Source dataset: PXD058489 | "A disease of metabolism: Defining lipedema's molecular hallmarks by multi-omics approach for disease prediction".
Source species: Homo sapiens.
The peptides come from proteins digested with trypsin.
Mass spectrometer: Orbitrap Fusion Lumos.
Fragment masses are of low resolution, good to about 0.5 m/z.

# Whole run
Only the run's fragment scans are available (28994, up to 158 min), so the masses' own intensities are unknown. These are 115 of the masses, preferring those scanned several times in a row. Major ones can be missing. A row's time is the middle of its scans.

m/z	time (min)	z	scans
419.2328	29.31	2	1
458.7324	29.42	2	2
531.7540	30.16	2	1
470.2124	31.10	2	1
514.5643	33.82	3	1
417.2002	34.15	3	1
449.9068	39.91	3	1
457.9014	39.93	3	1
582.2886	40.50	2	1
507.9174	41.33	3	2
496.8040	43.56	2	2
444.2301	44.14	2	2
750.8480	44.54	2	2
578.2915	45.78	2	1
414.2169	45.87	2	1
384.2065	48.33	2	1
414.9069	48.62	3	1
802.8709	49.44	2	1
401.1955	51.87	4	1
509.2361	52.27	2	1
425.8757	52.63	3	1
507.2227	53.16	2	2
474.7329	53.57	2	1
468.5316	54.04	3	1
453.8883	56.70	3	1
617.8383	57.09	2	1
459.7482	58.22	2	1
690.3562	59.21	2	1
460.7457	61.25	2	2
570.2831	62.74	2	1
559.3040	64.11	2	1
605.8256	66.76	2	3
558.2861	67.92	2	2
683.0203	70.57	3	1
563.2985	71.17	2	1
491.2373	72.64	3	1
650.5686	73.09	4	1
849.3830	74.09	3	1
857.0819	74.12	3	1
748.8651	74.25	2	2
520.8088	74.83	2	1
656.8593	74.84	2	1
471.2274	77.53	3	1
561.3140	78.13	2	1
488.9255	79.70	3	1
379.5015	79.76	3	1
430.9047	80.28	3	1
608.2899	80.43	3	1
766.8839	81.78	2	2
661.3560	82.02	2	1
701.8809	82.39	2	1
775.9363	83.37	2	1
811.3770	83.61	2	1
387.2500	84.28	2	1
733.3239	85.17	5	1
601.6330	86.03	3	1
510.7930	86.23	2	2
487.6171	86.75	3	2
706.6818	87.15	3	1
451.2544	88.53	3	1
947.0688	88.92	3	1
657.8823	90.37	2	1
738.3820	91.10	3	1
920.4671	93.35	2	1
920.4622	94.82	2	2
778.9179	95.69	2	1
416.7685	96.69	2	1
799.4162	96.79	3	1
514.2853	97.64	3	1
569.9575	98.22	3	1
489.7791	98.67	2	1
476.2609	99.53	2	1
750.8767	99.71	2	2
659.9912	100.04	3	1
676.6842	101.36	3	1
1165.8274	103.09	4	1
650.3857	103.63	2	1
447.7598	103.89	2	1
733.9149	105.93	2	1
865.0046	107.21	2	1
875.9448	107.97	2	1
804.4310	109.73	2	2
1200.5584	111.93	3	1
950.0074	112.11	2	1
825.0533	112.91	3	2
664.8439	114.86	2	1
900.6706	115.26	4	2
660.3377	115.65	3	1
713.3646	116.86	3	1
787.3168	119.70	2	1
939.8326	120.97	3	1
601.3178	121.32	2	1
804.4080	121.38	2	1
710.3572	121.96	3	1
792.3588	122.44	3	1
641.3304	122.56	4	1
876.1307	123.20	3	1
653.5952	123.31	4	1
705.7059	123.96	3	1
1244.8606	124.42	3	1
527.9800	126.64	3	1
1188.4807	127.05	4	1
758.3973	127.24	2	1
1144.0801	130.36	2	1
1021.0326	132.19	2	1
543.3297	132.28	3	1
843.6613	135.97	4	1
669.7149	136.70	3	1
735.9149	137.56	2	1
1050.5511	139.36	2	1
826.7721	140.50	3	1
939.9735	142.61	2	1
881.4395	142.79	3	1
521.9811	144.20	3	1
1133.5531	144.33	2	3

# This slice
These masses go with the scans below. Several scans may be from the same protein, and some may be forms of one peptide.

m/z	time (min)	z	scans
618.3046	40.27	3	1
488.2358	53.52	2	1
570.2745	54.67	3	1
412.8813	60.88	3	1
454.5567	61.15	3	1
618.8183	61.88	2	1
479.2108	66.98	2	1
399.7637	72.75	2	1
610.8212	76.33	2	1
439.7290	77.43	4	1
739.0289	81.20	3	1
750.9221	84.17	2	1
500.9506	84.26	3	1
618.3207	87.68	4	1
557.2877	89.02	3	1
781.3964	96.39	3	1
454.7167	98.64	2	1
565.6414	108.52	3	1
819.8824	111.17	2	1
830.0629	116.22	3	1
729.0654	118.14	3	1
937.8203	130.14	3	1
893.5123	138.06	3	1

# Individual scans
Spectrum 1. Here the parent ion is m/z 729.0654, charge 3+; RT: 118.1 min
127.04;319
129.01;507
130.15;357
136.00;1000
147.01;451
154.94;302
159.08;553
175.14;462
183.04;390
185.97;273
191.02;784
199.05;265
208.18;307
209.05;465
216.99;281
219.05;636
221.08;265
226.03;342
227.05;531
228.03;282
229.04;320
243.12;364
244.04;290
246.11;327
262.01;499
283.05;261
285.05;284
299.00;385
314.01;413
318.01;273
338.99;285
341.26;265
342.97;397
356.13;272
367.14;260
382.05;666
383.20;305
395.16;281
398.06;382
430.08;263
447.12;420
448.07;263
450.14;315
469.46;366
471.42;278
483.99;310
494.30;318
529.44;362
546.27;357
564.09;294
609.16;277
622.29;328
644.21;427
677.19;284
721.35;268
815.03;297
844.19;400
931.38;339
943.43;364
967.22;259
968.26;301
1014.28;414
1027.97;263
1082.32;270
Possible identities:
- M[+15.9949]AYLAGLHANIAVANIVNSVK - 99%
What each peak is: 136.00 [imm(Y)], 191.02 [a_2+], 382.05 [b_3+], 219.05 [b_2+], 129.01 [y_1-H2O+], 147.01 [y_1+], 447.12 [y_4+], 943.43 [y_9+], 546.27 [y_5+], 622.29 [b_12++], 246.11 [y_2+], 483.99 [y_14+++], 564.09 [y_11++], 430.08 [y_4-NH3+]

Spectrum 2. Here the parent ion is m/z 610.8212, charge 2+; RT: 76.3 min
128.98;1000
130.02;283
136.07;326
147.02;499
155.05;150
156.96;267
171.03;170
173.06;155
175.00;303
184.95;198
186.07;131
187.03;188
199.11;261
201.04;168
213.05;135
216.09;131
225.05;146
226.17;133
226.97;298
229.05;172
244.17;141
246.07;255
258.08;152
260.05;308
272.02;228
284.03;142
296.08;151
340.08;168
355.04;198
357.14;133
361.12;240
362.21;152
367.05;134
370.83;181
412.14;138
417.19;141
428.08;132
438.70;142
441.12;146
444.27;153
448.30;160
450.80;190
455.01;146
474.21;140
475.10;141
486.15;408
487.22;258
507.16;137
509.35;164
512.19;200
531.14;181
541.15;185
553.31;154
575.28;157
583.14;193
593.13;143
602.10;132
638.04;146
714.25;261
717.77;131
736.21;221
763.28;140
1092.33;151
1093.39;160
Possible identities:
- KSGSFPMPELK - 99%
What each peak is: 128.98 [y_1-H2O+], 147.02 [y_1+], 486.15 [y_4+], 260.05 [y_2+], 199.11 [b_2-NH3+], 714.25 [y_6+], 1092.33 [y_10+], 507.16 [b_5+], 216.09 [b_2+]

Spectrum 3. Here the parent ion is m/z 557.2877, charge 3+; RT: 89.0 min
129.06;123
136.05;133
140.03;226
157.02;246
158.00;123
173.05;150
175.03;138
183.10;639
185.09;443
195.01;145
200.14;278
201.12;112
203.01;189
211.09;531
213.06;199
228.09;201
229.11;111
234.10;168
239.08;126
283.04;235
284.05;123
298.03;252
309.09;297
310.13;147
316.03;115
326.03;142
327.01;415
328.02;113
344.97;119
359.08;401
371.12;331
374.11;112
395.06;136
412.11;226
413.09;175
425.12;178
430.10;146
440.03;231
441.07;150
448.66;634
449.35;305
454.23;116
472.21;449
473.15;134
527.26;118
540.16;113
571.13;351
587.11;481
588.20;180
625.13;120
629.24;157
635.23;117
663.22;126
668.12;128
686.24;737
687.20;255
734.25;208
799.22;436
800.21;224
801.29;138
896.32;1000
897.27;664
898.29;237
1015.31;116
Possible identities: no peptide assigned

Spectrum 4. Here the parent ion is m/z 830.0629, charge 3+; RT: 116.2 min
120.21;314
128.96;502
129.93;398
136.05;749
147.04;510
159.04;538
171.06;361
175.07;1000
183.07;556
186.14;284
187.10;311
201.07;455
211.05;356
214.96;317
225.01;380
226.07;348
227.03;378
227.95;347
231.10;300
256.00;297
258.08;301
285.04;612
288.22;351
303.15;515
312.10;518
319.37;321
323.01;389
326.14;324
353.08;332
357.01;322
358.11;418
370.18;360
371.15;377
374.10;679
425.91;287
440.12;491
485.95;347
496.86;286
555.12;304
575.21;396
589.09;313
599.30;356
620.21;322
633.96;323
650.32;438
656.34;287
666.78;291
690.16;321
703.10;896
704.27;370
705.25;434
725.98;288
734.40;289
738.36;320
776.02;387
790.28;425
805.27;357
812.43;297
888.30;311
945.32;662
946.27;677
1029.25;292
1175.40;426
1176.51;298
Possible identities:
- SSQALAFESSAGIFM[+15.9949]GNAGATGLER - 90%
What each peak is: 175.07 [y_1+], 374.10 [b_4+], 945.32 [y_10+], 285.04 [b_3-H2O+], 303.15 [b_3+], 147.04 [a_2+], 705.25 [b_7+ or y_14++], 575.21 [y_5+], 620.21 [y_12++], 888.30 [y_9+]

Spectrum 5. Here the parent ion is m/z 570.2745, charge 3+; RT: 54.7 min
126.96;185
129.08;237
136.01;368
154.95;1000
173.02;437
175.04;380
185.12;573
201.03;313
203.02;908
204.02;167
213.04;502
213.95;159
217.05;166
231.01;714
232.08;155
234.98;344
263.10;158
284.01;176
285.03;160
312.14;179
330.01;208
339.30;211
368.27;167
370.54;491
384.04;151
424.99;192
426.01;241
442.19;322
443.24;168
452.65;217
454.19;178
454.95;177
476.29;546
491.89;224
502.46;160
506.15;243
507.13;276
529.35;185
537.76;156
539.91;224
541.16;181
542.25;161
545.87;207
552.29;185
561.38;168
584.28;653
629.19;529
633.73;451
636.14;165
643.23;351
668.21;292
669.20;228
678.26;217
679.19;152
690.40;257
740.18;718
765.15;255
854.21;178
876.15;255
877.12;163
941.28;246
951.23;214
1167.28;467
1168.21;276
Possible identities:
- VMVIVTDGESHDNHR - 99%
What each peak is: 203.02 [a_2+], 740.18 [y_13++], 231.01 [b_2+], 584.28 [y_10++], 476.29 [y_8++], 370.54 [b_7-H2O++], 1167.28 [y_10+], 633.73 [y_11++], 175.04 [y_1+], 643.23 [b_6+], 507.13 [b_10-H2O++], 1168.21 [y_10+ isotope], 690.40 [y_12++ or b_13-H2O++], 765.15 [y_6+], 426.01 [y_3+], 678.26 [y_5+], 951.23 [y_8+], 330.01 [b_3+], 541.16 [y_4+]

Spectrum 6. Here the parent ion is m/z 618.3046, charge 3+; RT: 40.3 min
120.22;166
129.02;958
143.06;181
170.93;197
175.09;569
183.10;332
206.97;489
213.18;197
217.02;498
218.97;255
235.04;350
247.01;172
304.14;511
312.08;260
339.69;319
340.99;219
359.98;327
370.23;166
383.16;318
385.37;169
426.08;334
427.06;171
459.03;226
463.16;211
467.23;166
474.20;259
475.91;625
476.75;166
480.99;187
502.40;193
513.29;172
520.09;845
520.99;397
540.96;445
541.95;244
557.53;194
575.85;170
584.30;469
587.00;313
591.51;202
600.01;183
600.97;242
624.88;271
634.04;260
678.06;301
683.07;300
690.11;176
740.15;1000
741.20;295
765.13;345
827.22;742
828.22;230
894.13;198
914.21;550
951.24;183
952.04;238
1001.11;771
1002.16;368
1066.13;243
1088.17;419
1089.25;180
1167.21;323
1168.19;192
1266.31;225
Relative to scan 5, the neutral mass is about 144.09 Da heavier. Shared peaks include that scan's y_5+, y_6+, y_8+, y_8++, y_10+, y_10++, y_11++ and y_13++. Moved by the same mass: that scan's b_3+ to 474.20 (b_4+ here).
Possible identities:
- KVM[+15.9949]VIVTDGESHDNHR - 99%
What each peak is: 740.15 [y_13++], 475.91 [y_8++], 175.09 [y_1+], 584.30 [y_10++], 540.96 [y_4+], 1088.17 [b_10+], 765.13 [y_6+], 426.08 [y_3+], 1167.21 [y_10+], 339.69 [y_5++], 383.16 [y_6++], 587.00 [b_5+], 678.06 [y_5+], 634.04 [y_11++], 312.08 [y_2+], 474.20 [b_4+], 1066.13 [y_9+], 1266.31 [y_11+], 894.13 [y_7+], 1168.19 [y_10+ isotope], 951.24 [y_8+], 1089.25 [b_10+ isotope], 690.11 [y_12++]

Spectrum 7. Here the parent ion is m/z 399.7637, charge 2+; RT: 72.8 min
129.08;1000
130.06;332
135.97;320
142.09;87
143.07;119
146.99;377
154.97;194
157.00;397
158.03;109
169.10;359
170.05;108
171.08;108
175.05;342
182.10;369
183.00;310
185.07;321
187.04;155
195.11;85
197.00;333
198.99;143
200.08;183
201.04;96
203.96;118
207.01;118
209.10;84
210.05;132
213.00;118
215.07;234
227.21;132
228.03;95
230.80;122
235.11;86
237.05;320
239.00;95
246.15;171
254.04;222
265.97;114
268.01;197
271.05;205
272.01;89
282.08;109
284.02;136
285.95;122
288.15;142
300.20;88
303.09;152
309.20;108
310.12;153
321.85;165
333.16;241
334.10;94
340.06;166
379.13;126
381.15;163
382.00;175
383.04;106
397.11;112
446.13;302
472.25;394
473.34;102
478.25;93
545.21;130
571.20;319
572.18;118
Possible identities:
- QVVALIR - 90%
What each peak is: 157.00 [y_1-H2O+], 472.25 [y_4+], 175.05 [y_1+], 571.20 [y_5+], 200.08 [a_2+], 381.15 [b_4-NH3+], 310.12 [b_3-NH3+], 288.15 [y_2+], 210.05 [b_2-H2O+], 572.18 [y_5+ isotope], 309.20 [b_3-H2O+], 473.34 [y_4+ isotope]

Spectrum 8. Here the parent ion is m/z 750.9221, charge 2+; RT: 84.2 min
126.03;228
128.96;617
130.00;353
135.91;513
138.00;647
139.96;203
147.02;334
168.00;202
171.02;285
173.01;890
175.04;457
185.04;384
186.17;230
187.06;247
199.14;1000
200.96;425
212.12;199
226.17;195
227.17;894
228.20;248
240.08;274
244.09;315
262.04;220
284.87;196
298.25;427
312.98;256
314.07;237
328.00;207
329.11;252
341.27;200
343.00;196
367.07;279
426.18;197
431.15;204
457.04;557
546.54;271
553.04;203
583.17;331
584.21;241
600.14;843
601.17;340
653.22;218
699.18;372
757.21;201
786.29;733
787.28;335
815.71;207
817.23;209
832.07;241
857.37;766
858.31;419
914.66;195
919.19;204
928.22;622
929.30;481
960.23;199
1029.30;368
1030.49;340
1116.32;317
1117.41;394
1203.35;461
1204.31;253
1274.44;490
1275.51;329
Possible identities:
- LLASSTAASVPNTLR - 99%
What each peak is: 199.14 [a_2+], 227.17 [b_2+], 600.14 [y_5+], 857.37 [y_8+], 786.29 [y_7+], 928.22 [y_9+], 1274.44 [y_13+], 1203.35 [y_12+], 175.04 [y_1+], 298.25 [b_3+], 858.31 [y_8+ isotope], 699.18 [y_6+], 1029.30 [y_10+], 601.17 [y_5+ isotope], 787.28 [y_7+ isotope], 1275.51 [y_13+ isotope], 1116.32 [y_11+], 367.07 [b_4-H2O+], 1204.31 [y_12+ isotope]

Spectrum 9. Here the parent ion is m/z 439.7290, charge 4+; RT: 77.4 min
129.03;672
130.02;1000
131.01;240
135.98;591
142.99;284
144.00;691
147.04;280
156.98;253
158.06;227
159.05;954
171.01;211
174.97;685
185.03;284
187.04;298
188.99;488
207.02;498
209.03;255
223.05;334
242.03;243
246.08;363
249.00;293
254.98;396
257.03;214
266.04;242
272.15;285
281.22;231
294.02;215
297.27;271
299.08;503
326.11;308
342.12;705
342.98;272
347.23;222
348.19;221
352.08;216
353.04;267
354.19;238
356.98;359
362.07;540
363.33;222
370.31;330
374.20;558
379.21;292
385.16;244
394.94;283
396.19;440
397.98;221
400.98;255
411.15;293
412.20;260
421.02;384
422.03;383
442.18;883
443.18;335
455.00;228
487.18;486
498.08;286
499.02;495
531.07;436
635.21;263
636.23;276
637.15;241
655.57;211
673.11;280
Possible identities:
- KKNPGGWWEGELQAR - 99%
What each peak is: 159.05 [imm(W)], 174.97 [y_1+], 129.03 [b_2++], 374.20 [y_3+], 362.07 [b_9+++], 487.18 [y_4+], 246.08 [y_2+], 673.11 [y_6+], 635.21 [b_11++], 257.03 [b_2+]

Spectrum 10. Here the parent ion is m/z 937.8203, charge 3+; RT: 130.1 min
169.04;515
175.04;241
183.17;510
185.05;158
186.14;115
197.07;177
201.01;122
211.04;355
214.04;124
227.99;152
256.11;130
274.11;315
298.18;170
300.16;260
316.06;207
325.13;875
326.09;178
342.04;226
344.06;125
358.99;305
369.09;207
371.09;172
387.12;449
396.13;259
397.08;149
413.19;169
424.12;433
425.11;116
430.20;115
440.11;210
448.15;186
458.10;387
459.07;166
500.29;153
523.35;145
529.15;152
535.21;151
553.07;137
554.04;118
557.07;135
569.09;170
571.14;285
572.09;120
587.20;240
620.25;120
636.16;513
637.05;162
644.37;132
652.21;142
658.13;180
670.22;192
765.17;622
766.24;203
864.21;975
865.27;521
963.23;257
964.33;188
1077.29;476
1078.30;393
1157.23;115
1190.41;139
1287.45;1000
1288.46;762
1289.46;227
Possible identities:
- LSDALAVEDDQVAPVPLNVVETSSSVR picked at isotope +1 - 90%
What each peak is: 1287.45 [y_12+], 864.21 [y_8+], 1288.46 [y_12+ isotope], 765.17 [y_7+], 865.27 [y_8+ isotope], 636.16 [y_6+], 1077.29 [y_10+], 387.12 [b_4+], 1078.30 [y_10+ isotope], 274.11 [y_2+], 571.14 [b_6+], 963.23 [y_9+], 175.04 [y_1+], 369.09 [b_4-H2O+], 316.06 [b_3+], 766.24 [y_7+ isotope], 670.22 [b_7+], 964.33 [y_9+ isotope], 448.15 [y_4+], 637.05 [y_6+ isotope], 500.29 [b_5+], 535.21 [y_5+], 652.21 [b_7-H2O+], 1190.41 [y_11+], 553.07 [b_6-H2O+], 644.37 [y_12++], 344.06 [y_3-NH3+], 201.01 [b_2+], 572.09 [b_6+ isotope], 1157.23 [b_11+]

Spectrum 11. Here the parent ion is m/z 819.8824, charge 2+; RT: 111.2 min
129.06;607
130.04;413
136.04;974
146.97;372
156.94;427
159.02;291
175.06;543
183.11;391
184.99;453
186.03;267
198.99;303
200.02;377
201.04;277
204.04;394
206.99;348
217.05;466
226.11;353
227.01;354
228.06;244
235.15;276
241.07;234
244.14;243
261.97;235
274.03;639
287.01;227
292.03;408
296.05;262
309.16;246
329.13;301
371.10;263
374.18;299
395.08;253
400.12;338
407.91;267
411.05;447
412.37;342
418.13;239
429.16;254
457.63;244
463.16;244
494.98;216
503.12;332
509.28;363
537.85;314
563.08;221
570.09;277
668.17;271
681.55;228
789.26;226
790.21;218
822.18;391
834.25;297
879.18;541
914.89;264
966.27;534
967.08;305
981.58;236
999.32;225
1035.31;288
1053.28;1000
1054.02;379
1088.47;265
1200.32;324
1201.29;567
Possible identities:
- FSGFFSSGPSTSAFGR - 99%
What each peak is: 1053.28 [y_11+], 274.03 [b_3-H2O+], 175.06 [y_1+], 879.18 [y_9+], 966.27 [y_10+], 156.94 [y_1-H2O+], 292.03 [b_3+], 822.18 [y_8+], 206.99 [a_2+], 1200.32 [y_12+], 967.08 [y_10+ isotope], 1035.31 [y_11-H2O+], 235.15 [b_2+]

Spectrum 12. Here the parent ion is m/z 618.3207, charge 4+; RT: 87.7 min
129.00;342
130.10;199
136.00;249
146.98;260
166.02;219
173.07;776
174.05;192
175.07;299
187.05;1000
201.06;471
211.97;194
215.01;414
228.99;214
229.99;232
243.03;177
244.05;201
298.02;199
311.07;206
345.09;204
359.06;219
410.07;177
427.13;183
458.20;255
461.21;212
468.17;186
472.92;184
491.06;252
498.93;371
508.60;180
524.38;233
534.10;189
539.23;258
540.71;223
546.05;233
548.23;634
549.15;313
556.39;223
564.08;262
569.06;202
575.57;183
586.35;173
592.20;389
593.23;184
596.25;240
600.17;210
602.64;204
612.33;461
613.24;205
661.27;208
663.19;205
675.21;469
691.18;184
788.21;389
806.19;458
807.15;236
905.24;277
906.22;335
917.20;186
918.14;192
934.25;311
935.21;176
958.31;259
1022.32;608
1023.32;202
Possible identities:
- KGNKEPNPMVQLSIQDVTQESK - 99%
What each peak is: 548.23 [b_10++], 1022.32 [y_18++], 612.33 [b_11++], 806.19 [y_7+], 215.01 [b_4++], 592.20 [y_5+], 788.21 [y_7-H2O+], 498.93 [b_9++], 129.00 [y_1-H2O+], 934.25 [y_8+], 146.98 [y_1+], 491.06 [y_4+], 807.15 [y_7+ isotope], 593.23 [y_5+ isotope], 691.18 [y_6+], 410.07 [b_4-H2O+], 935.21 [y_8+ isotope]

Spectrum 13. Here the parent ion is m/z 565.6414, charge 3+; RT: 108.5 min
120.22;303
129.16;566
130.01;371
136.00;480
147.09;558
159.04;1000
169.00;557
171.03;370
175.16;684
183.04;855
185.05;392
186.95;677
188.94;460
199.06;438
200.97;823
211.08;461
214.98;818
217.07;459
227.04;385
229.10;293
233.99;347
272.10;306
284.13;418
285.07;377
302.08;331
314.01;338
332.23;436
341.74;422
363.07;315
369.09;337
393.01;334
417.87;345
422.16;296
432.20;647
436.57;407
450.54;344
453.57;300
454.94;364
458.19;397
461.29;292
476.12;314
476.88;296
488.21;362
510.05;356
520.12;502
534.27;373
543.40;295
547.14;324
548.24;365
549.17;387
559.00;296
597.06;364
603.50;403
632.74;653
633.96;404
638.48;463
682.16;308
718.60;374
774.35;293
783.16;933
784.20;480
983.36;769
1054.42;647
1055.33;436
Possible identities:
- VDSEPLASLTLHLGSR - 99%
What each peak is: 783.16 [y_7+], 214.98 [b_2+], 983.36 [y_9+], 175.16 [y_1+], 186.95 [a_2+], 632.74 [y_12++ or b_12++], 1054.42 [y_10+], 432.20 [y_4+], 784.20 [y_7+ isotope], 1055.33 [y_10+ isotope], 302.08 [b_3+], 682.16 [y_6+], 422.16 [y_12+++]

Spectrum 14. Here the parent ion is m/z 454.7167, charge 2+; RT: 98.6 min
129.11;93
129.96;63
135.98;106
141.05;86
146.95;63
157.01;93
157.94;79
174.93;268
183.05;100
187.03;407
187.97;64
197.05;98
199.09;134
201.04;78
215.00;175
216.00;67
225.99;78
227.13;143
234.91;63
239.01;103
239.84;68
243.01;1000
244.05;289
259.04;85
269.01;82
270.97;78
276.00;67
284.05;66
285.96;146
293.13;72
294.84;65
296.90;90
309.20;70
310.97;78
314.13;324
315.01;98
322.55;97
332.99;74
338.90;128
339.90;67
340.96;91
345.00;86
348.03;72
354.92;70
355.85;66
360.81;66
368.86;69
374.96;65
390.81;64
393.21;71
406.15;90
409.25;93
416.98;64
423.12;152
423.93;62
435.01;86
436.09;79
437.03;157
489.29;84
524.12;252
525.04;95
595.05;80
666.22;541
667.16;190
Possible identities:
- KNTQM[+15.9949]DR - 95%
What each peak is: 243.01 [b_2+], 666.22 [y_5+], 174.93 [y_1+], 667.16 [y_5+ isotope], 215.00 [a_2+], 437.03 [y_3+], 157.01 [y_1-H2O+], 225.99 [b_2-NH3+]

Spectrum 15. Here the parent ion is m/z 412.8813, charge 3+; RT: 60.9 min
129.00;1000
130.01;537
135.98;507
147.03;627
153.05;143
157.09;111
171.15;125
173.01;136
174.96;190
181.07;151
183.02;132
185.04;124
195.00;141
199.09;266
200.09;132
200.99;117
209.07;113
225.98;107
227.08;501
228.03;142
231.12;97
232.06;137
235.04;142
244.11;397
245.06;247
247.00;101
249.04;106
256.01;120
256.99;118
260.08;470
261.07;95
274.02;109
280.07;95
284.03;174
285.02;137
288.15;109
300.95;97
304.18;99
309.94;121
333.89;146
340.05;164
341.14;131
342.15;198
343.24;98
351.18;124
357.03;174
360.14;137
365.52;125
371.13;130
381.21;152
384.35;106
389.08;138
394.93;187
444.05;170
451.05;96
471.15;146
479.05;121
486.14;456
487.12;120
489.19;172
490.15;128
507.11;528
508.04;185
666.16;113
Compared with scan 2, this peptide measures about 15.99 Da heavier. Shared peaks include scan 2's b_5+, y_1+, y_2+ and y_4+.
Possible identities:
- KSGSFPM[+15.9949]PELK - 99%
What each peak is: 129.00 [y_1-H2O+], 147.03 [y_1+], 507.11 [b_5+], 260.08 [y_2+], 486.14 [y_4+], 508.04 [b_5+ isotope], 489.19 [b_9++ or b_5-H2O+], 389.08 [y_3+], 360.14 [b_4+], 487.12 [y_4+ isotope]

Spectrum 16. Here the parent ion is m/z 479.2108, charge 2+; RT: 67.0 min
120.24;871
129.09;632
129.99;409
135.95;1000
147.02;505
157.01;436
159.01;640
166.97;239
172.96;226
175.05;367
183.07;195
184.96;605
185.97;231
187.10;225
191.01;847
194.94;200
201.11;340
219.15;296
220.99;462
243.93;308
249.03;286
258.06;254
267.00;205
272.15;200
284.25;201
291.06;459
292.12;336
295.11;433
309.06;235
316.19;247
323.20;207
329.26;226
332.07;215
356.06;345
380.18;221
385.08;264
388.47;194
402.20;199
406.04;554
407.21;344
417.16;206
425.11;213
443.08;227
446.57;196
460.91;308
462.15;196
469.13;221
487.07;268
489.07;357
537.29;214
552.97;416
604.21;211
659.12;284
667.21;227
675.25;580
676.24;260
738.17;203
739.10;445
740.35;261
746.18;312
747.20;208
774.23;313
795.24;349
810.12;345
Possible identities:
- FAWM[+15.9949]DGSK - 99%
What each peak is: 191.01 [a_2+], 159.01 [imm(W)], 406.04 [y_4+], 147.02 [y_1+], 291.06 [y_3+], 739.10 [y_6+], 552.97 [y_5+], 810.12 [y_7+], 219.15 [b_2+], 667.21 [b_5+]

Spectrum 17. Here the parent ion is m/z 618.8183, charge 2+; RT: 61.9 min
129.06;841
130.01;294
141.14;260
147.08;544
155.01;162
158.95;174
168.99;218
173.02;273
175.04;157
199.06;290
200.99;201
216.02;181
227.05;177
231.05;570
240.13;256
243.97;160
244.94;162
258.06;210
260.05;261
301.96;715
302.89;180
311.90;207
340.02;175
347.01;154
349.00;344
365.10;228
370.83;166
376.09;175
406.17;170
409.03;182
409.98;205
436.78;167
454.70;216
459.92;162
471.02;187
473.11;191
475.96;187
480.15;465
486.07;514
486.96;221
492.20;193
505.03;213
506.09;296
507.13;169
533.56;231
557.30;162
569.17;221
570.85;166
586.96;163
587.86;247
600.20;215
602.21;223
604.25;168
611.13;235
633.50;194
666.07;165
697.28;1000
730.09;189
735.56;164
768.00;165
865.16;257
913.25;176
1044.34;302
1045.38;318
The same neutral mass as scan 15, in a different charge state. Recurring here: scan 15's y_1+, y_2+ and y_4+.
Possible identities:
- KSGSFPM[+15.9949]PELK - 99%
What each peak is: 129.06 [y_1-H2O+], 147.08 [y_1+], 486.07 [y_4+], 199.06 [b_2-NH3+], 260.05 [y_2+], 486.96 [y_4+ isotope], 730.09 [y_6+], 216.02 [b_2+], 604.25 [b_6+], 244.94 [a_3+]

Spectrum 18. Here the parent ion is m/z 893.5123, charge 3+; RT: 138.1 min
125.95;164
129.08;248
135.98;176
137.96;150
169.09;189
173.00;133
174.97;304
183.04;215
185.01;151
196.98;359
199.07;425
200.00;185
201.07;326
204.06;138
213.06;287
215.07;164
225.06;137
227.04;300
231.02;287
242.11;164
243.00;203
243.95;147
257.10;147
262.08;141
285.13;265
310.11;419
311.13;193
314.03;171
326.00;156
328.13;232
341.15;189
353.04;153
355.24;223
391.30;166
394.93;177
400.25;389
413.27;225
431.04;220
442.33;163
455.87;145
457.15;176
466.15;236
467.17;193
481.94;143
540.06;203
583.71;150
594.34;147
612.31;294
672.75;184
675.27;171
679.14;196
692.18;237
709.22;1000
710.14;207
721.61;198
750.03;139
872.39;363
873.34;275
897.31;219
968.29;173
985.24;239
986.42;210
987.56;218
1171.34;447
Possible identities:
- ILTEAGAQLSTPVLLSVLYPPDRPK - 90%
What each peak is: 709.22 [y_6+], 1171.34 [y_10+], 199.07 [a_2+], 310.11 [b_3-H2O+], 400.25 [y_3+], 872.39 [y_7+], 201.07 [y_3++], 227.04 [b_2+], 612.31 [y_5+], 985.24 [y_8+ or b_19++], 692.18 [y_6-NH3+], 328.13 [b_3+], 355.24 [y_6++], 897.31 [b_9+], 710.14 [y_6+ isotope], 457.15 [b_4+], 135.98 [imm(Y)], 675.27 [y_18+++]

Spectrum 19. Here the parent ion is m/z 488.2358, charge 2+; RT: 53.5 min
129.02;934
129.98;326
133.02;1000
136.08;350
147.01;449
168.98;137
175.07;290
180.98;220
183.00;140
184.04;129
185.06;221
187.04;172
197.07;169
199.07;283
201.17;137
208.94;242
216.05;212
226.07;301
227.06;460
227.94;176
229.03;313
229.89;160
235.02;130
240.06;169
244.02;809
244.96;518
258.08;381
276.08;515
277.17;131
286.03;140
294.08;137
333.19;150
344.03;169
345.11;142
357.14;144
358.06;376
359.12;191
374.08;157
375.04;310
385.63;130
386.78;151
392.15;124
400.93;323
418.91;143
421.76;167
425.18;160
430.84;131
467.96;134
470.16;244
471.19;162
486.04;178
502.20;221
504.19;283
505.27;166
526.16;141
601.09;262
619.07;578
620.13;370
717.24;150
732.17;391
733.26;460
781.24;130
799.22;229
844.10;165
Possible identities:
- DQLDEVEK - 99%
What each peak is: 129.02 [y_1-H2O+], 244.02 [b_2+], 619.07 [y_5+], 276.08 [y_2+], 147.01 [y_1+], 732.17 [y_6+], 375.04 [y_3+], 504.19 [y_4+], 601.09 [b_5+], 216.05 [a_2+], 357.14 [b_3+ or y_3-H2O+], 430.84 [y_7++]

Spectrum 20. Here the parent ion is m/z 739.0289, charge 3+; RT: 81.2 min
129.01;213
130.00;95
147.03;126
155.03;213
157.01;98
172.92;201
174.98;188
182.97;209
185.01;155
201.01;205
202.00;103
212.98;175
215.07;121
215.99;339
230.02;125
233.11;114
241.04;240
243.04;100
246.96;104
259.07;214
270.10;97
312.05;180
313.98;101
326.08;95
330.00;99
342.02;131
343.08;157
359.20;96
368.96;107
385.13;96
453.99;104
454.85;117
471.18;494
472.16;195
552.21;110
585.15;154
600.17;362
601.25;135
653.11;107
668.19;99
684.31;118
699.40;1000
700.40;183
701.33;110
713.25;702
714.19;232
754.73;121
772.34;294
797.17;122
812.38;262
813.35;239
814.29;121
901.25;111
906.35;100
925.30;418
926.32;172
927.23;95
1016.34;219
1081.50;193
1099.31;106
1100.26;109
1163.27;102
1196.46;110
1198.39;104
Possible identities:
- EAEEETTNDN[+0.9840]GVLVLEPARK - 80%
- EAEEETTN[+0.9840]DNGVLVLEPARK - 5%
The fragments leave the site open.
What each peak is (best match): 713.25 [y_6+], 471.18 [y_4+], 925.30 [y_8+], 600.17 [y_5+], 812.38 [y_7+], 714.19 [y_6+ isotope], 182.97 [b_2-H2O+], 201.01 [b_2+], 172.92 [a_2+], 472.16 [y_4+ isotope], 1081.50 [y_10+], 926.32 [y_8+ isotope], 601.25 [y_5+ isotope], 147.03 [y_1+], 1196.46 [y_11+], 330.00 [b_3+]

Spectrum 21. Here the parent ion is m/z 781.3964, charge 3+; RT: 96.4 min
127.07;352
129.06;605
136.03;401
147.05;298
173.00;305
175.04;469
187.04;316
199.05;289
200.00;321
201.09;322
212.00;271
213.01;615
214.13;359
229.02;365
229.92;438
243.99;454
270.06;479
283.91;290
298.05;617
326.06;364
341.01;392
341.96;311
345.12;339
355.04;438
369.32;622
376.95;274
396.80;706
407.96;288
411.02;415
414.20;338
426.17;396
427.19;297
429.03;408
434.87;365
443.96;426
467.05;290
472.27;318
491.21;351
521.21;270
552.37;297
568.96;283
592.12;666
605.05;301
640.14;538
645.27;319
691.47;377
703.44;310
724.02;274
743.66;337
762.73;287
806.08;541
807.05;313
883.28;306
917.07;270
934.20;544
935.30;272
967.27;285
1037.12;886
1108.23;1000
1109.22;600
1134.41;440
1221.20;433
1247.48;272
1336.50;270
Against scan 12, this peptide measures about 128.09 Da lighter. The peaks in common include that scan's y_1+, y_4+, y_5+ and y_8+.
Possible identities:
- GNKEPNPMVQLSIQDVTQESK - 99%
What each peak is: 592.12 [y_5+], 369.32 [b_7++], 934.20 [y_8+], 640.14 [b_6+], 1134.41 [y_10+], 411.02 [b_4-H2O+], 429.03 [b_4+], 491.21 [y_4+], 605.05 [b_11++], 147.05 [y_1+], 967.27 [b_9+], 935.30 [y_8+ isotope], 1247.48 [y_11+]

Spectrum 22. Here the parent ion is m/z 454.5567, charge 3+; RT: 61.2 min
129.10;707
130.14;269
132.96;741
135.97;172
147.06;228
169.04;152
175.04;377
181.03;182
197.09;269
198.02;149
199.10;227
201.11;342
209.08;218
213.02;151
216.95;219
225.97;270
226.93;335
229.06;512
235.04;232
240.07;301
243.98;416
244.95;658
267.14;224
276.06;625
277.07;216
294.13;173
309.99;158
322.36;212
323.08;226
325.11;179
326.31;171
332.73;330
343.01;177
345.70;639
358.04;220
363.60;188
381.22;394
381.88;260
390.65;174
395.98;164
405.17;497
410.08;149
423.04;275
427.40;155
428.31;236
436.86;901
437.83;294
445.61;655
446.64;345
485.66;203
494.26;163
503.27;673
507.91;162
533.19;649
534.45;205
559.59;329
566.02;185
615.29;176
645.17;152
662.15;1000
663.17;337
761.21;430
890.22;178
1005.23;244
Relative to scan 19, the neutral mass is about 386.19 Da heavier. The peaks in common include scan 19's b_2+. Shifted by that mass: scan 19's y_1+ to 533.19 (y_4+ here), y_2+ to 662.15 (y_5+ here), y_3+ to 761.21 (y_6+ here), y_4+ to 890.22 (y_7+ here).
Possible identities:
- DQLDEVEKETR - 99%
What each peak is: 662.15 [y_5+], 503.27 [y_8++], 445.61 [y_7++], 533.19 [y_4+], 276.06 [y_2+], 405.17 [y_3+], 761.21 [y_6+], 243.98 [b_2+], 381.22 [y_6++], 175.04 [y_1+], 663.17 [y_5+ isotope], 226.93 [b_2-NH3+], 559.59 [y_9++], 225.97 [b_2-H2O+], 267.14 [y_4++], 890.22 [y_7+], 494.26 [y_8-H2O++]

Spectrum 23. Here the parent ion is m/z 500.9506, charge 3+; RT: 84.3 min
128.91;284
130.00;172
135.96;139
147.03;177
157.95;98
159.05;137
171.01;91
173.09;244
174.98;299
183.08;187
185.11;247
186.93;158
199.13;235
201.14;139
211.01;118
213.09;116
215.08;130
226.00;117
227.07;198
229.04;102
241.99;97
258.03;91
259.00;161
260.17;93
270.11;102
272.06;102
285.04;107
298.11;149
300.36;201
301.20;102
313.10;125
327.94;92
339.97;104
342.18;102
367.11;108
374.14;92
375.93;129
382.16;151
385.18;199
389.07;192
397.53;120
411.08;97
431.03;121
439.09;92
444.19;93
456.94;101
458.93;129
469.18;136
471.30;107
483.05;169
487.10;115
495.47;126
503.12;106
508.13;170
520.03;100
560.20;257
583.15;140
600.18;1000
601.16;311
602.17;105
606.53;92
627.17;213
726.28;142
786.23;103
The same neutral mass as scan 8, at another charge and at about the same time. Shared peaks include that scan's b_2+, b_3+, y_1+ and y_5+.
Possible identities:
- LLASSTAASVPNTLR - 99%
What each peak is: 600.18 [y_5+], 601.16 [y_5+ isotope], 174.98 [y_1+], 385.18 [b_4+], 227.07 [b_2+], 389.07 [y_3+], 298.11 [b_3+], 367.11 [b_4-H2O+], 503.12 [y_4+], 270.11 [a_3+ or y_2-H2O+], 157.95 [y_1-NH3+]

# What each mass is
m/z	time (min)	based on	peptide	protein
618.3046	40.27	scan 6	KVM[+15.9949]VIVTDGESHDNHR	ITGA1
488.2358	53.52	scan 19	DQLDEVEK	ITSN1
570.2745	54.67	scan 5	VMVIVTDGESHDNHR	ITGA1
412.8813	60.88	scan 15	KSGSFPM[+15.9949]PELK	ITGA1
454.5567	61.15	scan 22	DQLDEVEKETR	ITSN1
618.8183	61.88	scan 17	KSGSFPM[+15.9949]PELK	ITGA1
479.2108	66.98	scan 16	FAWM[+15.9949]DGSK	MRC1
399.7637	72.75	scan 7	QVVALIR	SHANK3
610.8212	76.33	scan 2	KSGSFPMPELK	ITGA1
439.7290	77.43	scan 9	KKNPGGWWEGELQAR	ITSN1
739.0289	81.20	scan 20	EAEEETTNDN[+0.9840]GVLVLEPARK (site uncertain)	MCAM
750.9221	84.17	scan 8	LLASSTAASVPNTLR	SIGLEC1
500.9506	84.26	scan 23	LLASSTAASVPNTLR	SIGLEC1
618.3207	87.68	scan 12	KGNKEPNPMVQLSIQDVTQESK	ESYT1
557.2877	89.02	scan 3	unlabelled	-
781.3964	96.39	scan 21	GNKEPNPMVQLSIQDVTQESK	ESYT1
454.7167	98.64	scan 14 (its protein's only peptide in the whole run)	KNTQM[+15.9949]DR	AACS (rests on one peptide)
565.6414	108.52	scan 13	VDSEPLASLTLHLGSR	SIGLEC1
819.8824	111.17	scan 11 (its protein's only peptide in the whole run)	FSGFFSSGPSTSAFGR	PLEKHG5 (rests on one peptide)
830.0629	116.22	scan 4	SSQALAFESSAGIFM[+15.9949]GNAGATGLER	COL15A1
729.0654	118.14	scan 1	M[+15.9949]AYLAGLHANIAVANIVNSVK	AIFM2
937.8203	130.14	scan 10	LSDALAVEDDQVAPVPLNVVETSSSVR picked at isotope +1	KTN1
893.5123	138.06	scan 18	ILTEAGAQLSTPVLLSVLYPPDRPK	SIGLEC1

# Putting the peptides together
- Scans 2, 5, 6, 15 and 17: 3 peptides of Integrin alpha-1 (ITGA1, P56199). These scans cover residues 274-289 and 991-1001 of its 1179 residues.
- Scans 8, 13, 18 and 23: 3 peptides of Sialoadhesin (SIGLEC1, Q9BZZ2). These scans cover residues 776-800, 1211-1225 and 1556-1571 of its 1709 residues.
- Scans 9, 19 and 22: 3 peptides of Intersectin-1 (ITSN1, Q15811). These scans cover residues 584-594 and 1105-1119 of its 1721 residues.
- Scans 12 and 21: 2 peptides of Extended synaptotagmin-1 (ESYT1, Q9BSJ8). These scans cover residues 494-515 of its 1104 residues.